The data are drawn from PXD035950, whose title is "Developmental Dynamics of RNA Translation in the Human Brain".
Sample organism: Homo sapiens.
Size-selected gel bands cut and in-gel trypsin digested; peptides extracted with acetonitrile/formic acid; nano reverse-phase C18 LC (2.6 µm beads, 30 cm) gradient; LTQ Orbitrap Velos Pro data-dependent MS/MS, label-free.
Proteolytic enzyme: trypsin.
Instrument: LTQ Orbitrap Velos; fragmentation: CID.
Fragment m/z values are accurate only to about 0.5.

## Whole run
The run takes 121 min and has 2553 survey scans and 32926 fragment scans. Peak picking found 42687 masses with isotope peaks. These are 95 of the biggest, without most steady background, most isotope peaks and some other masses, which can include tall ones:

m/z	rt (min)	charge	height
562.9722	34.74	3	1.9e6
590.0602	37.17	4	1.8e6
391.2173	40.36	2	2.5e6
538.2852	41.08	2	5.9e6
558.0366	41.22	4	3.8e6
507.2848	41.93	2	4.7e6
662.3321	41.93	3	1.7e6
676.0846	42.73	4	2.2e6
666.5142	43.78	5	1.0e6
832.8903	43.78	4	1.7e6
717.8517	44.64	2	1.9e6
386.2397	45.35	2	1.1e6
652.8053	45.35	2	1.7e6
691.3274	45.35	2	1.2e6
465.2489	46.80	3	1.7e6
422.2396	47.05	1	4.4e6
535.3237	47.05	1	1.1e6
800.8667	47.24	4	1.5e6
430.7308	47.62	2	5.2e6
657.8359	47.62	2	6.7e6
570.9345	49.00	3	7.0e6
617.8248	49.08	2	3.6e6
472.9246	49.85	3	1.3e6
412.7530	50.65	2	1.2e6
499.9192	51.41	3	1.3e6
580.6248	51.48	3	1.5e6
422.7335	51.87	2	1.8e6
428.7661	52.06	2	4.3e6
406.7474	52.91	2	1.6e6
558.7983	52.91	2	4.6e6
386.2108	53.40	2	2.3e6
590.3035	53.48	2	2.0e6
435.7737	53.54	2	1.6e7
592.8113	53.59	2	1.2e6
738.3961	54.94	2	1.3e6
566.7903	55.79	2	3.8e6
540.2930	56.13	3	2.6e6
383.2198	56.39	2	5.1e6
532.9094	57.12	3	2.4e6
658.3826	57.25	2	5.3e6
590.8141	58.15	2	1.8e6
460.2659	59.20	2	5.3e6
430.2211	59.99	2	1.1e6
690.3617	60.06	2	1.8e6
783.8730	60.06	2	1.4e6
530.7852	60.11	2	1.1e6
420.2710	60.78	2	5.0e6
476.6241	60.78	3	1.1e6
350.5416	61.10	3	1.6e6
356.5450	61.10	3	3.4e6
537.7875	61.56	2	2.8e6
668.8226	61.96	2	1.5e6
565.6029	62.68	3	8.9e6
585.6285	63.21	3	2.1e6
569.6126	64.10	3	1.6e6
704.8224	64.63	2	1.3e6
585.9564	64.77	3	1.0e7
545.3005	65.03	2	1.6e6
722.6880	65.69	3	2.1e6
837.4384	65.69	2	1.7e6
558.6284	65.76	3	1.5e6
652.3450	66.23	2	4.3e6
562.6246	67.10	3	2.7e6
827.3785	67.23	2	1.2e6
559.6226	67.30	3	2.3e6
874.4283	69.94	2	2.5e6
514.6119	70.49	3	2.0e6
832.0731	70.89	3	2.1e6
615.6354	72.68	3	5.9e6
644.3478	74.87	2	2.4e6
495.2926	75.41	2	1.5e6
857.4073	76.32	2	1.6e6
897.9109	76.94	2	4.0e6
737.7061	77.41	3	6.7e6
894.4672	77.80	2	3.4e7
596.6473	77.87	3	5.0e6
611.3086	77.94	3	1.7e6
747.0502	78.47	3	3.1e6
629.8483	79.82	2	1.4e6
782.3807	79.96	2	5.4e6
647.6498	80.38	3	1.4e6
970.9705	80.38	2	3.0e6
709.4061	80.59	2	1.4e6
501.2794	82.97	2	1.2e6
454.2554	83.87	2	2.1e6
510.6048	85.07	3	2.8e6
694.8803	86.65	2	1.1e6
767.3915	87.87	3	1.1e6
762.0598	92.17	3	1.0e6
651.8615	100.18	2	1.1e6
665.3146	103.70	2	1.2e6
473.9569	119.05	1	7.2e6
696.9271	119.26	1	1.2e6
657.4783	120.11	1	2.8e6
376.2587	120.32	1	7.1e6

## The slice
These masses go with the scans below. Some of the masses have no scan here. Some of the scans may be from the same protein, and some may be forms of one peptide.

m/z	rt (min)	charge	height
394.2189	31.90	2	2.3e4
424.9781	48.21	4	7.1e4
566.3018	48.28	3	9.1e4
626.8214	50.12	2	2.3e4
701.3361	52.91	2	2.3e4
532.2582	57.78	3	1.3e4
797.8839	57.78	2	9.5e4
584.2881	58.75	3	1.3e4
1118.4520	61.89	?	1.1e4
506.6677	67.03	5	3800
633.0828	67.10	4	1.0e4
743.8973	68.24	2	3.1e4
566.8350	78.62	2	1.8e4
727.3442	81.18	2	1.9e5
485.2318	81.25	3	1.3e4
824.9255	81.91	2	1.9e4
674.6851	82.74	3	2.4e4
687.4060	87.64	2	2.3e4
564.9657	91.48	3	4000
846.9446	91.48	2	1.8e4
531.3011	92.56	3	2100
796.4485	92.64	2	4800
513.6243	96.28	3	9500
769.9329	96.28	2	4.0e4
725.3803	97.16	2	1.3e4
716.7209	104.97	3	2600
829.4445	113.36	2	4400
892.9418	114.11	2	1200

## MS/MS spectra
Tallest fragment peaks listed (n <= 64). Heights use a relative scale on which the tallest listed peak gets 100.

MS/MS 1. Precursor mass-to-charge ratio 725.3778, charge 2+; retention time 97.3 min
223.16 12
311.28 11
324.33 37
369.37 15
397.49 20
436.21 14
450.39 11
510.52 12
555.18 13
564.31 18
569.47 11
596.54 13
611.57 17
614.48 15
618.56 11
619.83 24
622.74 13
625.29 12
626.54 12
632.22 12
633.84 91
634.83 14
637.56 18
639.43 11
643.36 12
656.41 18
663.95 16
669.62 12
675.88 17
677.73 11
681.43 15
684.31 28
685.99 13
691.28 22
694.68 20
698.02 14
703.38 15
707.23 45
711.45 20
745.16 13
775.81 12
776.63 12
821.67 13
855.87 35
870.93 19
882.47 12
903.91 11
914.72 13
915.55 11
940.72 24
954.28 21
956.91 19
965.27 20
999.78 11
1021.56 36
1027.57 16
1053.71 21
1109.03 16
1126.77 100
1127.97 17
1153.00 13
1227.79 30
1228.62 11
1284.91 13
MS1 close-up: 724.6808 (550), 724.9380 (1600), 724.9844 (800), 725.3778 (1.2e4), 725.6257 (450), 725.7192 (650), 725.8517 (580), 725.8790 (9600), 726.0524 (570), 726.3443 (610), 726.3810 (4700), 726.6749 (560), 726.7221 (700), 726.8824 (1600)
Assigned peaks: 223.16 = y2 +GF; 324.33 = y3 +T; 639.43 = y6 +DTV; 1053.71 = y10; 397.49 = b4; 510.52 = b5 +I; 1027.57 = b10; 1126.77 = b11 +V; 1227.79 = b12 +T; 1284.91 = b13 +G; 369.37 = a4; 1127.97 = b11 M+1; 1228.62 = b12 M+1
Peptide call: LIAVIGDEDTVTGF
Certainty: 99%
Source protein: V-type proton ATPase subunit F (ATP6V1F, Q16864)

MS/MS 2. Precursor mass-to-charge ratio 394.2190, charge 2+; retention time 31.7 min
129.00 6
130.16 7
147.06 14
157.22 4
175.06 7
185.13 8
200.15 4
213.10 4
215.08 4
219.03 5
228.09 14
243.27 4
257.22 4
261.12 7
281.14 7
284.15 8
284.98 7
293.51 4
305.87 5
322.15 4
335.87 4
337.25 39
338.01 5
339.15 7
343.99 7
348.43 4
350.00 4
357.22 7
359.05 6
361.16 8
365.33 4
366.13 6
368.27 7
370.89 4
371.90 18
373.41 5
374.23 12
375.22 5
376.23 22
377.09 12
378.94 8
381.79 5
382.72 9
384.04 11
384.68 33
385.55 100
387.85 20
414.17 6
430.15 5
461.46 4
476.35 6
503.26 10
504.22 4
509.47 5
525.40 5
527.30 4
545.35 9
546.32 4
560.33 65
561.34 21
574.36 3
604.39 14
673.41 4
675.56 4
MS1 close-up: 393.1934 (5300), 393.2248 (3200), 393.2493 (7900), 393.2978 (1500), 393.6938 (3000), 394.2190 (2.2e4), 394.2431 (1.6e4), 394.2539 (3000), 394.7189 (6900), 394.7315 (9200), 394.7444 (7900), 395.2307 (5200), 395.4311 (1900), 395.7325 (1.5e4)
Assigned peaks: 147.06 = y1 +K; 261.12 = y2 +N; 374.23 = y3 +L; 503.26 = y4 +E; 560.33 = y5 +G; 673.41 = y6 +I; 337.25 = y6++; 228.09 = b3 +GGI; 414.17 = b5 +GE; 527.30 = b6 +L; 200.15 = a3; 385.55 = p-H2O++; 504.22 = y4 M+1; 561.34 = y5 M+1
Peptide call: GGIGELNK
Certainty: 99%
Source protein: V-type proton ATPase subunit F (ATP6V1F, Q16864)

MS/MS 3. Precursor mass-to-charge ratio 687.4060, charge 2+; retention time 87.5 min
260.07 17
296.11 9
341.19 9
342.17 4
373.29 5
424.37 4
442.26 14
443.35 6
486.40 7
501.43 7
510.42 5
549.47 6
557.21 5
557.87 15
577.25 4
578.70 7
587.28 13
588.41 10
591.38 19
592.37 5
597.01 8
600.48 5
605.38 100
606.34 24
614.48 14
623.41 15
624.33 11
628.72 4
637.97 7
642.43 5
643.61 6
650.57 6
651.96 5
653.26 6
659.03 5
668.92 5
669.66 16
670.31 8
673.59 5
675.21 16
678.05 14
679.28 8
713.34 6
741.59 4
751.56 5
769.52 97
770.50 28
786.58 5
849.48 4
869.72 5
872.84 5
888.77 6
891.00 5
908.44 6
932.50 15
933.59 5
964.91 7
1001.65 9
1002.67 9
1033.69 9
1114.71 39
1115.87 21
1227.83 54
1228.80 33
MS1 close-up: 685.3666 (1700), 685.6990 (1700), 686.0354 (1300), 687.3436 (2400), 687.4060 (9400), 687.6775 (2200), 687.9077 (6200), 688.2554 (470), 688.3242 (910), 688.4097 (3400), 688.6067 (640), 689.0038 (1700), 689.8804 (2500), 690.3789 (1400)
Assigned peaks: 260.07 = y2 +LQ; 373.29 = y3 +L; 486.40 = y4 +L; 769.52 = y7 +PGE; 932.50 = y8 +Y; 1033.69 = y9 +T; 341.19 = b3 +KIV; 442.26 = b4 +T; 605.38 = b5 +Y; 1001.65 = b9; 1114.71 = b10 +L; 1227.83 = b11 +L; 751.56 = y7-H2O; 424.37 = b4-H2O; 587.28 = b5-H2O; 741.59 = b7-H2O; 577.25 = a5; 443.35 = b4 M+1; 606.34 = b5 M+1; 770.50 = y7 M+1; 933.59 = y8 M+1; 1115.87 = b10 M+1; 1228.80 = b11 M+1
Peptide call: KIVTYPGELLLQ
Certainty: 99%
Source protein: Costars family protein ABRACL (ABRACL, Q9P1F3)

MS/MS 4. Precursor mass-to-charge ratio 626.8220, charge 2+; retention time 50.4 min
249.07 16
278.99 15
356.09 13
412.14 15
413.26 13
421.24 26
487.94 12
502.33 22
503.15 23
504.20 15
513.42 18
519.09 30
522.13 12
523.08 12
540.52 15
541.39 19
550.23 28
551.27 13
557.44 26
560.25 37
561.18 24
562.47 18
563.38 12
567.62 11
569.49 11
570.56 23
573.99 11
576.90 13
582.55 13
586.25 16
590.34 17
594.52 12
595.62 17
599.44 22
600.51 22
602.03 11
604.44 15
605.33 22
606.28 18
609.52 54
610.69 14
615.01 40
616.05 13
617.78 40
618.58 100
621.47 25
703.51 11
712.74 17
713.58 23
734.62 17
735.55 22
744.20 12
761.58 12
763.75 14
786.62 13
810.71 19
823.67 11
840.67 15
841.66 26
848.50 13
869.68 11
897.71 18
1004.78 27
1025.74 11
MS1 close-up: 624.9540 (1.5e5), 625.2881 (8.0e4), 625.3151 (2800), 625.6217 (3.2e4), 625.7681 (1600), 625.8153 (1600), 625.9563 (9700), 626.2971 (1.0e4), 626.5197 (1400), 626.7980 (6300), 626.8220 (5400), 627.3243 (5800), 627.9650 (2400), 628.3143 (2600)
Assigned peaks: 421.24 = y3 +M[+15.9949]VR; 550.23 = y4 +E; 621.47 = y5 +A; 513.42 = y8++ +QYI; 356.09 = b3 +INQ; 519.09 = b4 +Y; 703.51 = b6 +IA; 502.33 = b4-NH3; 617.78 = p-H2O++; 551.27 = y4 M+1
Peptide call: INQYIAEM[+15.9949]VR
Certainty: 99%
Source protein: V-type proton ATPase subunit F (ATP6V1F, Q16864)

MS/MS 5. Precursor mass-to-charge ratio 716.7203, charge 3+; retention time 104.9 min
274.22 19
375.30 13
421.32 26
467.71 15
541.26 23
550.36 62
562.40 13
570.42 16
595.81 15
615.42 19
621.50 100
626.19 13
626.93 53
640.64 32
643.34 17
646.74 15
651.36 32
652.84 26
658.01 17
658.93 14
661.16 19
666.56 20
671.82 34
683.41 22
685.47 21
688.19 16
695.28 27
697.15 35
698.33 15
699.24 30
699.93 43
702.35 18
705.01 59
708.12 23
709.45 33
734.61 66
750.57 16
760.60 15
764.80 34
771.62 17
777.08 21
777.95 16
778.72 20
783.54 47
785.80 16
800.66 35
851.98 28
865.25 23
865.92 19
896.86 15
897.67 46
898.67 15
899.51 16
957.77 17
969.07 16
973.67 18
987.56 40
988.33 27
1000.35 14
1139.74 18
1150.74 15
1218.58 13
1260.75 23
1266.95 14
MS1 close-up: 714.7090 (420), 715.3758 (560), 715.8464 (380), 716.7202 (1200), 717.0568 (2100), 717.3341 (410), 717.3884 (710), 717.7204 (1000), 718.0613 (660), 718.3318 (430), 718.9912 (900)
Compared with scan 4, the neutral mass is about 895.51 Da heavier. The peaks in common include that scan's y3, y4 and y5.
Assigned peaks: 274.22 = y2 +VR; 421.32 = y3 +M[+15.9949]; 550.36 = y4 +E; 621.50 = y5 +A; 734.61 = y6 +I; 897.67 = y7 +Y; 1139.74 = y9 +NQ; 570.42 = y9++; 626.93 = y10++ +I; 683.41 = y11++ +L; 783.54 = b7; 562.40 = b10++ +LIN; 708.12 = b12++ +QY; 764.80 = b13++ +I; 987.56 = b17++; 699.24 = b12-H2O++; 898.67 = y7 M+1
Peptide call: RDDIGIILINQYIAEM[+15.9949]VR
Certainty: 99%
Source protein: V-type proton ATPase subunit F (ATP6V1F, Q16864)

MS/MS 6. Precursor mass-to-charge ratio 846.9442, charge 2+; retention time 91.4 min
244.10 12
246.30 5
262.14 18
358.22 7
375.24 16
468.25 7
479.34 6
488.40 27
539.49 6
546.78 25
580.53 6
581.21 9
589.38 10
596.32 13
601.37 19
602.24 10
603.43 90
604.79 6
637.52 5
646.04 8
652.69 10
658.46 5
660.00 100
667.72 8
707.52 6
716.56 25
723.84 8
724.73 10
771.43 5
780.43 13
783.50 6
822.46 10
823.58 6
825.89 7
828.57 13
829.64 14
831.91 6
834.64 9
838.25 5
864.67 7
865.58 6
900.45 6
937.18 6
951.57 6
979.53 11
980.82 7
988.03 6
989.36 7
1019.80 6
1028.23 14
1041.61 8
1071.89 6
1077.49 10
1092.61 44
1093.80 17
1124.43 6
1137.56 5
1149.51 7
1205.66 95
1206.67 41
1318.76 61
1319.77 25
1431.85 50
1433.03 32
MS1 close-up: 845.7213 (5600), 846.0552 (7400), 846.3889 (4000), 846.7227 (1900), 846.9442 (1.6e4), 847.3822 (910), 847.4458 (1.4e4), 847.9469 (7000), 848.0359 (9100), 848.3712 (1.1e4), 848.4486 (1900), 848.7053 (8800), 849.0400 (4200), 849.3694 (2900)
Assigned peaks: 262.14 = y2 +QD; 375.24 = y3 +L; 488.40 = y4 +L; 601.37 = y5 +I; 829.64 = y7 +DI; 864.67 = b8; 979.53 = b9 +D; 1092.61 = b10 +I; 546.78 = b10++; 1205.66 = b11 +I; 603.43 = b11++; 1318.76 = b12 +L; 660.00 = b12++; 1431.85 = b13 +L; 716.56 = b13++; 780.43 = b14++ +Q; 244.10 = y2-H2O; 358.22 = y3-NH3; 951.57 = a9; 1093.80 = b10 M+1; 1206.67 = b11 M+1; 1319.77 = b12 M+1; 1433.03 = b13 M+1
Peptide call: LQGVHDDVDIILLQD
Certainty: 99%
Source protein: Costars family protein ABRACL (ABRACL, Q9P1F3)

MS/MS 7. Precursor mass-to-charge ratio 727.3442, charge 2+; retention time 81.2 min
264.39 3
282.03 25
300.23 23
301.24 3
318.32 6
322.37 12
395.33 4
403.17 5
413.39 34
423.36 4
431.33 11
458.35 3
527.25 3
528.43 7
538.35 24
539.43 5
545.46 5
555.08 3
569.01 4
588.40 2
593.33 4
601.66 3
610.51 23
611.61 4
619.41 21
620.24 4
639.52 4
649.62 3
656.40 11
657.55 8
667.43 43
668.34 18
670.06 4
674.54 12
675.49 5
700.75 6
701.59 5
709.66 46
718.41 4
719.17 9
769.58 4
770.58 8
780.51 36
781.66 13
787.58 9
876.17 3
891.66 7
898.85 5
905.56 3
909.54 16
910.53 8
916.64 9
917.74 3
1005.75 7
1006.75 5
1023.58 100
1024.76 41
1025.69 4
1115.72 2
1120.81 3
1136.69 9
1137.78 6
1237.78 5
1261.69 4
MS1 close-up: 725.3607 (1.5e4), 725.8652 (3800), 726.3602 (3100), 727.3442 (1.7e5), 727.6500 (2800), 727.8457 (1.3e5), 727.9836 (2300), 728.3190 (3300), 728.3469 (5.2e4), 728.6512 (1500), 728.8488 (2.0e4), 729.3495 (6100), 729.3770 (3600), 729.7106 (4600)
Assigned peaks: 322.37 = y2 +FR; 423.36 = y3 +T; 538.35 = y4 +D; 667.43 = y5 +E; 780.51 = y6 +I; 909.54 = y7 +E; 1023.58 = y8 +N; 1136.69 = y9 +I; 569.01 = y9++; 1237.78 = y10 +T; 619.41 = y10++; 670.06 = y11++ +T; 318.32 = b3 +DTT; 431.33 = b4 +I; 545.46 = b5 +N; 674.54 = b6 +E; 787.58 = b7 +I; 916.64 = b8 +E; 610.51 = y10-H2O++; 300.23 = b3-H2O; 413.39 = b4-H2O; 528.43 = b5-NH3; 656.40 = b6-H2O; 769.58 = b7-H2O; 770.58 = b7-NH3; 1115.72 = b10-NH3; 1261.69 = b11-H2O; 718.41 = p-H2O++; 539.43 = y4 M+1; 668.34 = y5 M+1; 675.49 = b6 M+1; 781.66 = y6 M+1; 910.53 = y7 M+1; 917.74 = b8 M+1; 1024.76 = y8 M+1; 1137.78 = y9 M+1
Peptide call: DTTINEIEDTFR
Certainty: 99%
Source protein: V-type proton ATPase subunit F (ATP6V1F, Q16864)

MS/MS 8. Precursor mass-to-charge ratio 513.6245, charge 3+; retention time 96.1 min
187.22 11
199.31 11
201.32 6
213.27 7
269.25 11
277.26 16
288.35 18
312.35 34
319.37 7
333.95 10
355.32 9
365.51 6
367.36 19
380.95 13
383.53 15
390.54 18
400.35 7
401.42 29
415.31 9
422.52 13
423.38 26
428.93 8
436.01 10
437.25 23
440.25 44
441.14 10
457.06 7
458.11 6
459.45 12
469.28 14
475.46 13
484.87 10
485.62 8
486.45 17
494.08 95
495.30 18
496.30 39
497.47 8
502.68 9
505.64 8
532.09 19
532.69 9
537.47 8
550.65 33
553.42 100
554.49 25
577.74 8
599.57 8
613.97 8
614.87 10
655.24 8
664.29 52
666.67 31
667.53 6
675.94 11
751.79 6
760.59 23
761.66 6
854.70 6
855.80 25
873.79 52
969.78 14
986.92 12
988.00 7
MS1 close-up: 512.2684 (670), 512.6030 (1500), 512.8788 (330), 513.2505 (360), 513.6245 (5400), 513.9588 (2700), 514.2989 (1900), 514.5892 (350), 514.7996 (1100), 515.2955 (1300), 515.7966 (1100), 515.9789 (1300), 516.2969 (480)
Assigned peaks: 312.35 = y3 +GVH; 440.25 = y4 +Q; 553.42 = y5 +L; 666.67 = y6 +L; 333.95 = y6++; 390.54 = y7++ +L; 532.09 = y10++ +PGE; 664.29 = y12++ +TY; 213.27 = b2 +IV; 760.59 = b7; 380.95 = b7++; 873.79 = b8 +L; 437.25 = b8++; 494.08 = b9++ +L; 550.65 = b10++ +L; 423.38 = y4-NH3; 459.45 = b4-H2O; 441.14 = y4 M+1; 554.49 = y5 M+1; 667.53 = y6 M+1; 761.66 = b7 M+1
Peptide call: IVTYPGELLLQGVH
Certainty: 99%
Source protein: Costars family protein ABRACL (ABRACL, Q9P1F3)

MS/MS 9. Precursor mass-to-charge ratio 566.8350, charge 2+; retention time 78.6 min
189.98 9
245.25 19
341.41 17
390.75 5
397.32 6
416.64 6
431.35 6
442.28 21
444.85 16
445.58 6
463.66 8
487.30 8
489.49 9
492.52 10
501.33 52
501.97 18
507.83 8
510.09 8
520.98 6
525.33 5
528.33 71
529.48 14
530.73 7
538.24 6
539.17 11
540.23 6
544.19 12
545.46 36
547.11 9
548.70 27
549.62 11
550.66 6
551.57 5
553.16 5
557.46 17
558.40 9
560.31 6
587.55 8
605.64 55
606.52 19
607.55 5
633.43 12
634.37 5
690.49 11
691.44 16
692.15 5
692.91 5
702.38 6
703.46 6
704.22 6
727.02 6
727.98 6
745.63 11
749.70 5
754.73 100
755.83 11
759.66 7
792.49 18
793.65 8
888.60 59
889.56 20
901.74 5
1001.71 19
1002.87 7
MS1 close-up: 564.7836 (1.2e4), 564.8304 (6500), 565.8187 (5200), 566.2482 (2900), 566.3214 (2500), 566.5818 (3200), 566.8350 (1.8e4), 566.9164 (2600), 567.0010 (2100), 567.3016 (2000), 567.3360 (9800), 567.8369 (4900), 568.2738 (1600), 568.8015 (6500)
Compared with scan 3, the neutral mass is about 241.14 Da lighter. Recurring here: that scan's b3, b4, b5 and b9. Moved by the same mass: scan 3's y4 to 245.25 (y2 here), y7 to 528.33 (y5 here), y8 to 691.44 (y6 here), y9 to 792.49 (y7 here).
Assigned peaks: 245.25 = y2 +LL; 431.35 = y4 +GE; 528.33 = y5 +P; 691.44 = y6 +Y; 792.49 = y7 +T; 341.41 = b3 +KIV; 442.28 = b4 +T; 605.64 = b5 +Y; 702.38 = b6 +P; 759.66 = b7 +G; 888.60 = b8 +E; 444.85 = b8++; 1001.71 = b9 +L; 501.33 = b9++; 587.55 = b5-H2O; 529.48 = y5 M+1; 606.52 = b5 M+1; 793.65 = y7 M+1; 889.56 = b8 M+1; 1002.87 = b9 M+1
Peptide call: KIVTYPGELL
Certainty: 99%
Source protein: Costars family protein ABRACL (ABRACL, Q9P1F3)

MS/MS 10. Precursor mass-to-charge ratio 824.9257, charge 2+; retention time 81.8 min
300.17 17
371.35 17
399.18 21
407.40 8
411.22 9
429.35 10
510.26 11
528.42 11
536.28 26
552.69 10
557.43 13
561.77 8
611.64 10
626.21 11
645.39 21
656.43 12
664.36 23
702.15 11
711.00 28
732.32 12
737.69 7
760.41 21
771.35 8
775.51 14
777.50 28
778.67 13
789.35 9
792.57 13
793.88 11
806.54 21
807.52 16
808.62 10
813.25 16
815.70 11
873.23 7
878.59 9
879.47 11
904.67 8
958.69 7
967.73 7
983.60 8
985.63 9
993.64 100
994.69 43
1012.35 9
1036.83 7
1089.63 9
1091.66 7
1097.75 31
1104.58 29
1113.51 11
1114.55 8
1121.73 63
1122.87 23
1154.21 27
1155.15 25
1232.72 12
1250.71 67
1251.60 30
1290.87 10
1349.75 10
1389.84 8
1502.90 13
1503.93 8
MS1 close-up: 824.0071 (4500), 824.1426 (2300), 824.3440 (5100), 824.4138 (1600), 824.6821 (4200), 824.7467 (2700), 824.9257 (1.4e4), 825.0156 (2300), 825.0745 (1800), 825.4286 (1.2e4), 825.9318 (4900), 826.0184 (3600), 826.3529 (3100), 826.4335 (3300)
Assigned peaks: 407.40 = y3 +EMK; 536.28 = y4 +E; 993.64 = y8; 1121.73 = y9 +K; 561.77 = y9++; 1250.71 = y10 +E; 626.21 = y10++; 1349.75 = y11 +V; 300.17 = b3 +GEL; 399.18 = b4 +V; 528.42 = b5 +E; 656.43 = b6 +K; 1113.51 = b10; 557.43 = b10++; 1502.90 = b13 +EEM; 1104.58 = y9-NH3; 1232.72 = y10-H2O; 510.26 = b5-H2O; 983.60 = b9-NH3; 371.35 = a4; 994.69 = y8 M+1; 1114.55 = b10 M+1; 1122.87 = y9 M+1; 1251.60 = y10 M+1; 1503.93 = b13 M+1
Peptide call: GELVEKTKDLEEMK
Certainty: 98%
Source protein: Centrosomal protein of 83 kDa (CEP83, Q9Y592)

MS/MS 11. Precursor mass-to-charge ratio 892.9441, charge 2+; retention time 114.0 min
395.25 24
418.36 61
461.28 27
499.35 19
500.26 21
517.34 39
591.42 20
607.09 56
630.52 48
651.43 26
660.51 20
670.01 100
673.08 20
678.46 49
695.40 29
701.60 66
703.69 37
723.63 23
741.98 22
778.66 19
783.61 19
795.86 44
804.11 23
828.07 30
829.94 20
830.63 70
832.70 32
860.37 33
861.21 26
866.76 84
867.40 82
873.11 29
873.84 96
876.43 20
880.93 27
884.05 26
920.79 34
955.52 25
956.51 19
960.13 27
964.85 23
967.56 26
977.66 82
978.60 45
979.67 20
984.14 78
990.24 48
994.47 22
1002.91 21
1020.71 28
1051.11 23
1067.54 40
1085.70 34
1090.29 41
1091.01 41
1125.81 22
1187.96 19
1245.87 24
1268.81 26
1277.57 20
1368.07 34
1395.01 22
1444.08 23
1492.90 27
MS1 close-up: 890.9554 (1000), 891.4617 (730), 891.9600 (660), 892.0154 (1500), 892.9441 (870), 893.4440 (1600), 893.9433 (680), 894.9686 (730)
Assigned peaks: 418.36 = y4; 517.34 = y5 +V; 630.52 = y6 +L; 701.60 = y7 +A; 830.63 = y8 +E; 977.66 = y9 +F; 1091.01 = y10 +L; 695.40 = b6; 955.52 = b8 +LF; 1268.81 = b11 +EAL; 499.35 = y5-H2O; 884.05 = p-H2O++; 956.51 = b8 M+1; 978.60 = y9 M+1
Peptide call: DDKC[+47.9847]ANLFEALVGTLK
Certainty: 35%
Source protein: Costars family protein ABRACL (ABRACL, Q9P1F3), if the peptide is right

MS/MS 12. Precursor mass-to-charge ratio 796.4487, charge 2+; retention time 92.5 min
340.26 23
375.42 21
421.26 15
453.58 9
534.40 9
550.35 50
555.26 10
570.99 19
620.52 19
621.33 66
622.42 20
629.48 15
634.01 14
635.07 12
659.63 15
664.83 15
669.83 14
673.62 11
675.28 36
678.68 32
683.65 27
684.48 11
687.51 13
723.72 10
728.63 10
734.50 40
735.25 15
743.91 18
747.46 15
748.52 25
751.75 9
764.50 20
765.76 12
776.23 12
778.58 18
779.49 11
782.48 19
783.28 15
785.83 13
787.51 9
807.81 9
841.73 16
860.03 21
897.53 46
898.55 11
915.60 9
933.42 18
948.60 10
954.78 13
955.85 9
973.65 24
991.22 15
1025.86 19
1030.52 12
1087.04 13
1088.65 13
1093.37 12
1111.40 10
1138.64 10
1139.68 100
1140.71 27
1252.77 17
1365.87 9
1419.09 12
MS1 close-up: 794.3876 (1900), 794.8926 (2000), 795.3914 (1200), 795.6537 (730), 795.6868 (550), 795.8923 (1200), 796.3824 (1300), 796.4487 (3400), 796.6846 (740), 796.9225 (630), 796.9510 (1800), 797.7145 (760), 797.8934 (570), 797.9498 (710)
Compared with scan 4, the neutral mass is about 339.25 Da heavier. The peaks in common include scan 4's y3, y4 and y5.
Assigned peaks: 421.26 = y3 +M[+15.9949]VR; 550.35 = y4 +E; 621.33 = y5 +A; 734.50 = y6 +I; 897.53 = y7 +Y; 1139.68 = y9 +NQ; 1252.77 = y10 +I; 1365.87 = y11 +L; 683.65 = y11++; 340.26 = b3 +IIL; 787.51 = p-H2O++; 622.42 = y5 M+1; 898.55 = y7 M+1; 1140.71 = y9 M+1
Peptide call: IILINQYIAEM[+15.9949]VR
Certainty: 99%
Source protein: V-type proton ATPase subunit F (ATP6V1F, Q16864)

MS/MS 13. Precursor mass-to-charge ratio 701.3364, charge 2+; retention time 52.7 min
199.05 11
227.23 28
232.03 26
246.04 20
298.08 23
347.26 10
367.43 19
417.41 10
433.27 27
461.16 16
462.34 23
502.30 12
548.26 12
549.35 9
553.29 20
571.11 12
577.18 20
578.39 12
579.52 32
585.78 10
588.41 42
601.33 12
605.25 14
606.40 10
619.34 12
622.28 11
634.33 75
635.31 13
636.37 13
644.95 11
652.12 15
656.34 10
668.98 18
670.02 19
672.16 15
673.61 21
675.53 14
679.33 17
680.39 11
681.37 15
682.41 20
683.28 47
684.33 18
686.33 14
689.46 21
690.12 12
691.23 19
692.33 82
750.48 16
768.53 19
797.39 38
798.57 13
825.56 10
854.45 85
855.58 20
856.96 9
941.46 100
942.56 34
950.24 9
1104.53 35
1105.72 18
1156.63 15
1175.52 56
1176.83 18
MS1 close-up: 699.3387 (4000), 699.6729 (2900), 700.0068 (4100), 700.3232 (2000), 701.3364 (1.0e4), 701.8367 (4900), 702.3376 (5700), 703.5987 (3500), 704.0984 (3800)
Assigned peaks: 462.34 = y4; 577.18 = y5 +D; 634.33 = y6 +G; 797.39 = y7 +Y; 854.45 = y8 +G; 941.46 = y9 +S; 1104.53 = y10 +Y; 1175.52 = y11 +A; 588.41 = y11++; 644.95 = y12++ +L; 227.23 = b2 +LL; 548.26 = b5 +AYS; 605.25 = b6 +G; 768.53 = b7 +Y; 825.56 = b8 +G; 1156.63 = b11 +DTD; 750.48 = b7-H2O; 433.27 = a4; 692.33 = p-H2O++; 635.31 = y6 M+1; 798.57 = y7 M+1; 855.58 = y8 M+1; 942.56 = y9 M+1; 1105.72 = y10 M+1
Peptide call: LLAYSGYGDTDAR
Certainty: 99%
Source protein: Ragulator complex protein LAMTOR2 (LAMTOR2, Q9Y2Q5)

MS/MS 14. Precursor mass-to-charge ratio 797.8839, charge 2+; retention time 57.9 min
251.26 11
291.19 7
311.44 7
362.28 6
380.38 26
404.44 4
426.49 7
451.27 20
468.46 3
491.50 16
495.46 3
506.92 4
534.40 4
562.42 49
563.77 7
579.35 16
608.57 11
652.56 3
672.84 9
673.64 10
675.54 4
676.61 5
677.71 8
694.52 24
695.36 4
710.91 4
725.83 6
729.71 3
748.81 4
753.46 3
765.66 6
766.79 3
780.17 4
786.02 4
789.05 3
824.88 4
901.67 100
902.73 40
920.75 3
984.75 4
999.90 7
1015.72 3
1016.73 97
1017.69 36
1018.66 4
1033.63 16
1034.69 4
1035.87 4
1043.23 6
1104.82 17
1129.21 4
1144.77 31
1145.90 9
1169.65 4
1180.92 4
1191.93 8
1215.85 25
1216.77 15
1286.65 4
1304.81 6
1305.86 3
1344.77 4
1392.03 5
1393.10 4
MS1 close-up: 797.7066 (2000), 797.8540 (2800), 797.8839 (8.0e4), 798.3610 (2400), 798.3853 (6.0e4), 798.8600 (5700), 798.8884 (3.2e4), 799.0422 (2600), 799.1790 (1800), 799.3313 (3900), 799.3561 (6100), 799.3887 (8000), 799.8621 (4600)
Assigned peaks: 291.19 = y3 +SGK; 404.44 = y4 +L; 491.50 = y5 +S; 562.42 = y6 +A; 675.54 = y7 +I; 901.67 = y9 +PE; 1016.73 = y10 +D; 1144.77 = y11 +Q; 1215.85 = y12 +A; 608.57 = y12++; 1344.77 = y13 +E; 672.84 = y13++; 251.26 = b2 +SY; 380.38 = b3 +E; 451.27 = b4 +A; 579.35 = b5 +Q; 694.52 = b6 +D; 1033.63 = b9 +PEI; 1104.82 = b10 +A; 1304.81 = b12 +SL; 362.28 = b3-H2O; 676.61 = b6-H2O; 1015.72 = b9-H2O; 1286.65 = b12-H2O; 789.05 = p-H2O++; 695.36 = b6 M+1; 902.73 = y9 M+1; 1017.69 = y10 M+1; 1034.69 = b9 M+1; 1145.90 = y11 M+1; 1216.77 = y12 M+1; 1305.86 = b12 M+1
Peptide call: SYEAQDPEIASLSGK
Certainty: 99%
Source protein: Protein C10 (C12orf57, Q99622)

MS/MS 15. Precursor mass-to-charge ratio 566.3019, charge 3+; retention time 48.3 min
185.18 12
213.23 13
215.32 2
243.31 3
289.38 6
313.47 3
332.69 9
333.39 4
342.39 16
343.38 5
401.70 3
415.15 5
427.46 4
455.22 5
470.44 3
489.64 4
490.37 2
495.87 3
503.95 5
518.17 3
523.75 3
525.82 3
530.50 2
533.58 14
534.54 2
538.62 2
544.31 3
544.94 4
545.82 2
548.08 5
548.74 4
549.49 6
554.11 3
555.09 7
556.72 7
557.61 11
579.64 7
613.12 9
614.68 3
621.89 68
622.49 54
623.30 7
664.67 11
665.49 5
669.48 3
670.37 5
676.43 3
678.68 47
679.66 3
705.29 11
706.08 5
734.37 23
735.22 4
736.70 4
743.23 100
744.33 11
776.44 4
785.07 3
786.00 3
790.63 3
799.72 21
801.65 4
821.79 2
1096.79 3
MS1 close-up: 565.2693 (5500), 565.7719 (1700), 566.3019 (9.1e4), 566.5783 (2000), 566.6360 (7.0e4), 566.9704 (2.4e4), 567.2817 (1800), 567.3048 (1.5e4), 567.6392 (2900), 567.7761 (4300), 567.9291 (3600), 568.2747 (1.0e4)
Assigned peaks: 289.38 = y3 +AAK; 664.67 = y6 +PYD; 332.69 = y6++; 801.65 = y7 +H; 621.89 = y11++; 678.68 = y12++ +I; 743.23 = y13++ +E; 799.72 = y14++ +L; 533.58 = y14+++; 213.23 = b2 +VL; 342.39 = b3 +E; 705.29 = b12++; 549.49 = y5-H2O; 613.12 = y11-H2O++; 185.18 = a2; 734.37 = y13-H2O++ or y13-NH3++; 665.49 = y6 M+1
Peptide call: VLEIPSKEHPYDAAK
Certainty: 99%
Source protein: V-type proton ATPase subunit F (ATP6V1F, Q16864)

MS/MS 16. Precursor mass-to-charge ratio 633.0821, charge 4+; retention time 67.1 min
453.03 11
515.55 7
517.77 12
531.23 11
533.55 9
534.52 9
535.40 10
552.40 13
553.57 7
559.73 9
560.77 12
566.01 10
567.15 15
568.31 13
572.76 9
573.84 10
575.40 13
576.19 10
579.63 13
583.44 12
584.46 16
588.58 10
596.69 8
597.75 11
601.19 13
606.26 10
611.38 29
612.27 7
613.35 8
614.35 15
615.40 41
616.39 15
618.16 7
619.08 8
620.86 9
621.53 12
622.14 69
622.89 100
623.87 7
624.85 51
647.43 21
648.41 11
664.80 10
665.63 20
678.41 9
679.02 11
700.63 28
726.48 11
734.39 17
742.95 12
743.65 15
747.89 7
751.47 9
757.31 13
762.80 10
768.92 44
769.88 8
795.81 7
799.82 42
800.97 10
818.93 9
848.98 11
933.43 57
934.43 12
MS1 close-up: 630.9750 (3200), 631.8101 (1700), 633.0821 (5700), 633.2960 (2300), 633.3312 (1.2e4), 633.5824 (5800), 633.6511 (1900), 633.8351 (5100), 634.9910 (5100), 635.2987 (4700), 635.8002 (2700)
Compared with scan 15, the neutral mass is about 832.42 Da heavier. The peaks in common include that scan's y11++, y12++, y13++ and y14++.
Assigned peaks: 622.14 = y11++; 678.41 = y12++ +I; 742.95 = y13++ +E; 799.82 = y14++ +L; 848.98 = y15++ +V; 552.40 = b5; 647.43 = b6-H2O or y6-NH3; 933.43 = y17++ or b17++
Peptide call: AHQQSIPAVLEIPSKEHPYDAAK
Certainty: 99%
Source protein: V-type proton ATPase subunit F (ATP6V1F, Q16864)

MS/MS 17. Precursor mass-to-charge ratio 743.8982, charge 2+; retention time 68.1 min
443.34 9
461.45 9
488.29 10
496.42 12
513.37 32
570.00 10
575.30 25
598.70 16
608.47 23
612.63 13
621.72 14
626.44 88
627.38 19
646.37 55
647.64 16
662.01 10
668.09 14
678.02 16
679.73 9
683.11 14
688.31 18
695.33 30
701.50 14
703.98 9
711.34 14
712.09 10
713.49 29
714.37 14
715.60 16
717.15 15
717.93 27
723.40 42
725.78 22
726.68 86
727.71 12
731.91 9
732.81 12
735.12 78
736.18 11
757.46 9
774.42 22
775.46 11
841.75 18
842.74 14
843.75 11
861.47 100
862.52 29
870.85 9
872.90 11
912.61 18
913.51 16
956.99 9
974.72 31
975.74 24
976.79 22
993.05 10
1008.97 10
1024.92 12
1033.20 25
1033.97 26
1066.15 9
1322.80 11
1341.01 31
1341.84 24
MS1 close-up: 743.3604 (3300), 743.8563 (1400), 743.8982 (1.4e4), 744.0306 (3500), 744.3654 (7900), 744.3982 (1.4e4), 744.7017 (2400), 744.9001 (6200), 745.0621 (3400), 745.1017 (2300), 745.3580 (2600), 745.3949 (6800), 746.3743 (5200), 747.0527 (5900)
Assigned peaks: 575.30 = y6; 646.37 = y7 +A; 774.42 = y8 +Q; 861.47 = y9 +S; 974.72 = y10 +L; 513.37 = b5; 626.44 = b6 +L; 713.49 = b7 +S; 912.61 = b9 +QA; 496.42 = b5-NH3; 608.47 = b6-H2O; 1322.80 = b14-H2O; 735.12 = p-H2O++; 627.38 = b6 M+1; 714.37 = b7 M+1; 775.46 = y8 M+1; 862.52 = y9 M+1; 975.74 = y10 M+1
Peptide call: ALTQVLSQANTGGVQ
Certainty: 99%
Source protein: Ragulator complex protein LAMTOR2 (LAMTOR2, Q9Y2Q5)

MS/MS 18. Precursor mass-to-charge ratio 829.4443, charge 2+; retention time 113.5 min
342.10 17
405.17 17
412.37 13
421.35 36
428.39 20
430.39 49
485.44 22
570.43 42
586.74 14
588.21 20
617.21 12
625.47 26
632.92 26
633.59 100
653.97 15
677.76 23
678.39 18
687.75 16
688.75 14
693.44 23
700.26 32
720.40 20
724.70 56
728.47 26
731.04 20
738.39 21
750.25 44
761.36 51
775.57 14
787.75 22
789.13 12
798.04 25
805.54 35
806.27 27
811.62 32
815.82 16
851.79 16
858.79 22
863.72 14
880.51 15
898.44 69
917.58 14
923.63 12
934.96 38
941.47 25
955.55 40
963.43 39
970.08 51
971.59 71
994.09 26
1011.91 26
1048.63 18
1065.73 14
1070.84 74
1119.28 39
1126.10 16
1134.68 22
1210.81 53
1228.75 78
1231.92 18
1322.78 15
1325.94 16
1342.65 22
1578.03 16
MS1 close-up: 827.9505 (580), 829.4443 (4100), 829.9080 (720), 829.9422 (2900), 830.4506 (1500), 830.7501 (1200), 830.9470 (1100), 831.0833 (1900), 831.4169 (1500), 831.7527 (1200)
Assigned peaks: 430.39 = y4; 588.21 = y6 +SA; 724.70 = b7; 923.63 = b9 +QA; 1070.84 = b10 +F; 1228.75 = b12 +SA; 1325.94 = b13 +P; 412.37 = y4-H2O; 917.58 = y9-NH3; 1210.81 = b12-H2O
Peptide call: VVLAEVIQAFSAPENA
Certainty: 35%
Source protein: Protein C10 (C12orf57, Q99622), if the peptide is right

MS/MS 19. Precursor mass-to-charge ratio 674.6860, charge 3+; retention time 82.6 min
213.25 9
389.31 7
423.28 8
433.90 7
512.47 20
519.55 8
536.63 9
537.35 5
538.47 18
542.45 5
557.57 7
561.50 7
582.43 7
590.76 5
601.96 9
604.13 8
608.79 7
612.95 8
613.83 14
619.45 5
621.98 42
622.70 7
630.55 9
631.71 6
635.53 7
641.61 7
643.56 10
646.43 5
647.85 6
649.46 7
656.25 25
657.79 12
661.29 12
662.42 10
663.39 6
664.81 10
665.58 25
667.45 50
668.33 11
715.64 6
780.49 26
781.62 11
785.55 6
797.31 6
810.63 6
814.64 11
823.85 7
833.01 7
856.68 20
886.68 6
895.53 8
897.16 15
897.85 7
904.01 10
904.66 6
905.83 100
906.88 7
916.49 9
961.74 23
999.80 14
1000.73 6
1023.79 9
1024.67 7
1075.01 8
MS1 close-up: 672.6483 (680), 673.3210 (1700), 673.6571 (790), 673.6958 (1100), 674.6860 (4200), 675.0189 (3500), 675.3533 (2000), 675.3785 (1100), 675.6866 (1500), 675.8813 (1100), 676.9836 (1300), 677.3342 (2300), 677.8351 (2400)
Against scan 7, the neutral mass is about 568.36 Da heavier. The peaks in common include that scan's y3, y4, y5, y6 and y10++. Moved by the same mass: scan 7's b3 to 886.68 (b8 here), b4 to 999.80 (b9 here).
Assigned peaks: 423.28 = y3 +TFR; 538.47 = y4 +D; 667.45 = y5 +E; 780.49 = y6 +I; 512.47 = y8++ +NE; 619.45 = y10++ +TI; 905.83 = y15++; 213.25 = b2 +LV; 785.55 = b7; 886.68 = b8 +T; 999.80 = b9 +I; 557.57 = b10++ +N; 621.98 = b11++ +E; 649.46 = y5-H2O; 612.95 = b11-H2O++; 668.33 = y5 M+1; 781.62 = y6 M+1; 1000.73 = b9 M+1
Peptide call: LVVEKDTTINEIEDTFR
Certainty: 99%
Source protein: V-type proton ATPase subunit F (ATP6V1F, Q16864)

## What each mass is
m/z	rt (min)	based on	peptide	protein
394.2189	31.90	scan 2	GGIGELNK	ATP6V1F
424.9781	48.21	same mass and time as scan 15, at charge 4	VLEIPSKEHPYDAAK	ATP6V1F
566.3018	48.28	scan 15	VLEIPSKEHPYDAAK	ATP6V1F
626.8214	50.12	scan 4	INQYIAEM[+15.9949]VR	ATP6V1F
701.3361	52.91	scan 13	LLAYSGYGDTDAR	LAMTOR2
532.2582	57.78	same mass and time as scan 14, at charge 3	SYEAQDPEIASLSGK	C12orf57
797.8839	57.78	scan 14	SYEAQDPEIASLSGK	C12orf57
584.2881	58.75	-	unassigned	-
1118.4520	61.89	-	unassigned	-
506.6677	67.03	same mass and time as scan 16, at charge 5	AHQQSIPAVLEIPSKEHPYDAAK	ATP6V1F
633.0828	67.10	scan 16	AHQQSIPAVLEIPSKEHPYDAAK	ATP6V1F
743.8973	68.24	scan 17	ALTQVLSQANTGGVQ	LAMTOR2
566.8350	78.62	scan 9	KIVTYPGELL	ABRACL
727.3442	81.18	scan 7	DTTINEIEDTFR	ATP6V1F
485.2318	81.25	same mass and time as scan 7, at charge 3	DTTINEIEDTFR	ATP6V1F
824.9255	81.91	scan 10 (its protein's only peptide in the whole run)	GELVEKTKDLEEMK	CEP83 (rests on one peptide)
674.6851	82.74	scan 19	LVVEKDTTINEIEDTFR	ATP6V1F
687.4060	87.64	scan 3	KIVTYPGELLLQ	ABRACL
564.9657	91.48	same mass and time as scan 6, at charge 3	LQGVHDDVDIILLQD	ABRACL
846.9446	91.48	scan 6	LQGVHDDVDIILLQD	ABRACL
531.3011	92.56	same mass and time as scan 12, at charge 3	IILINQYIAEM[+15.9949]VR	ATP6V1F
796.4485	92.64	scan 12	IILINQYIAEM[+15.9949]VR	ATP6V1F
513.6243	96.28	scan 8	IVTYPGELLLQGVH	ABRACL
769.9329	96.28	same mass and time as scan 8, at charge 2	IVTYPGELLLQGVH	ABRACL
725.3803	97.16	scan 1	LIAVIGDEDTVTGF	ATP6V1F
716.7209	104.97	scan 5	RDDIGIILINQYIAEM[+15.9949]VR	ATP6V1F
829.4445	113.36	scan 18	VVLAEVIQAFSAPENA (only a guess)	C12orf57, if the peptide is right
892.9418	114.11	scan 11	DDKC[+47.9847]ANLFEALVGTLK (only a guess)	ABRACL, if the peptide is right

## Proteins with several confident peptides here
- Scans 1, 2, 4, 5, 7, 12, 15, 16 and 19: 9 peptides of V-type proton ATPase subunit F (ATP6V1F, Q16864). These scans cover residues 7-20, 23-30, 37-53, 58-75 and 80-102 of its 119 residues.
- Scans 3, 6, 8 and 9: 4 peptides of Costars family protein ABRACL (ABRACL, Q9P1F3). These scans cover residues 57-81 of its 81 residues. Scan 11 may belong here too.
- Scans 13 and 17: 2 peptides of Ragulator complex protein LAMTOR2 (LAMTOR2, Q9Y2Q5). These scans cover residues 6-20 and 31-43 of its 125 residues.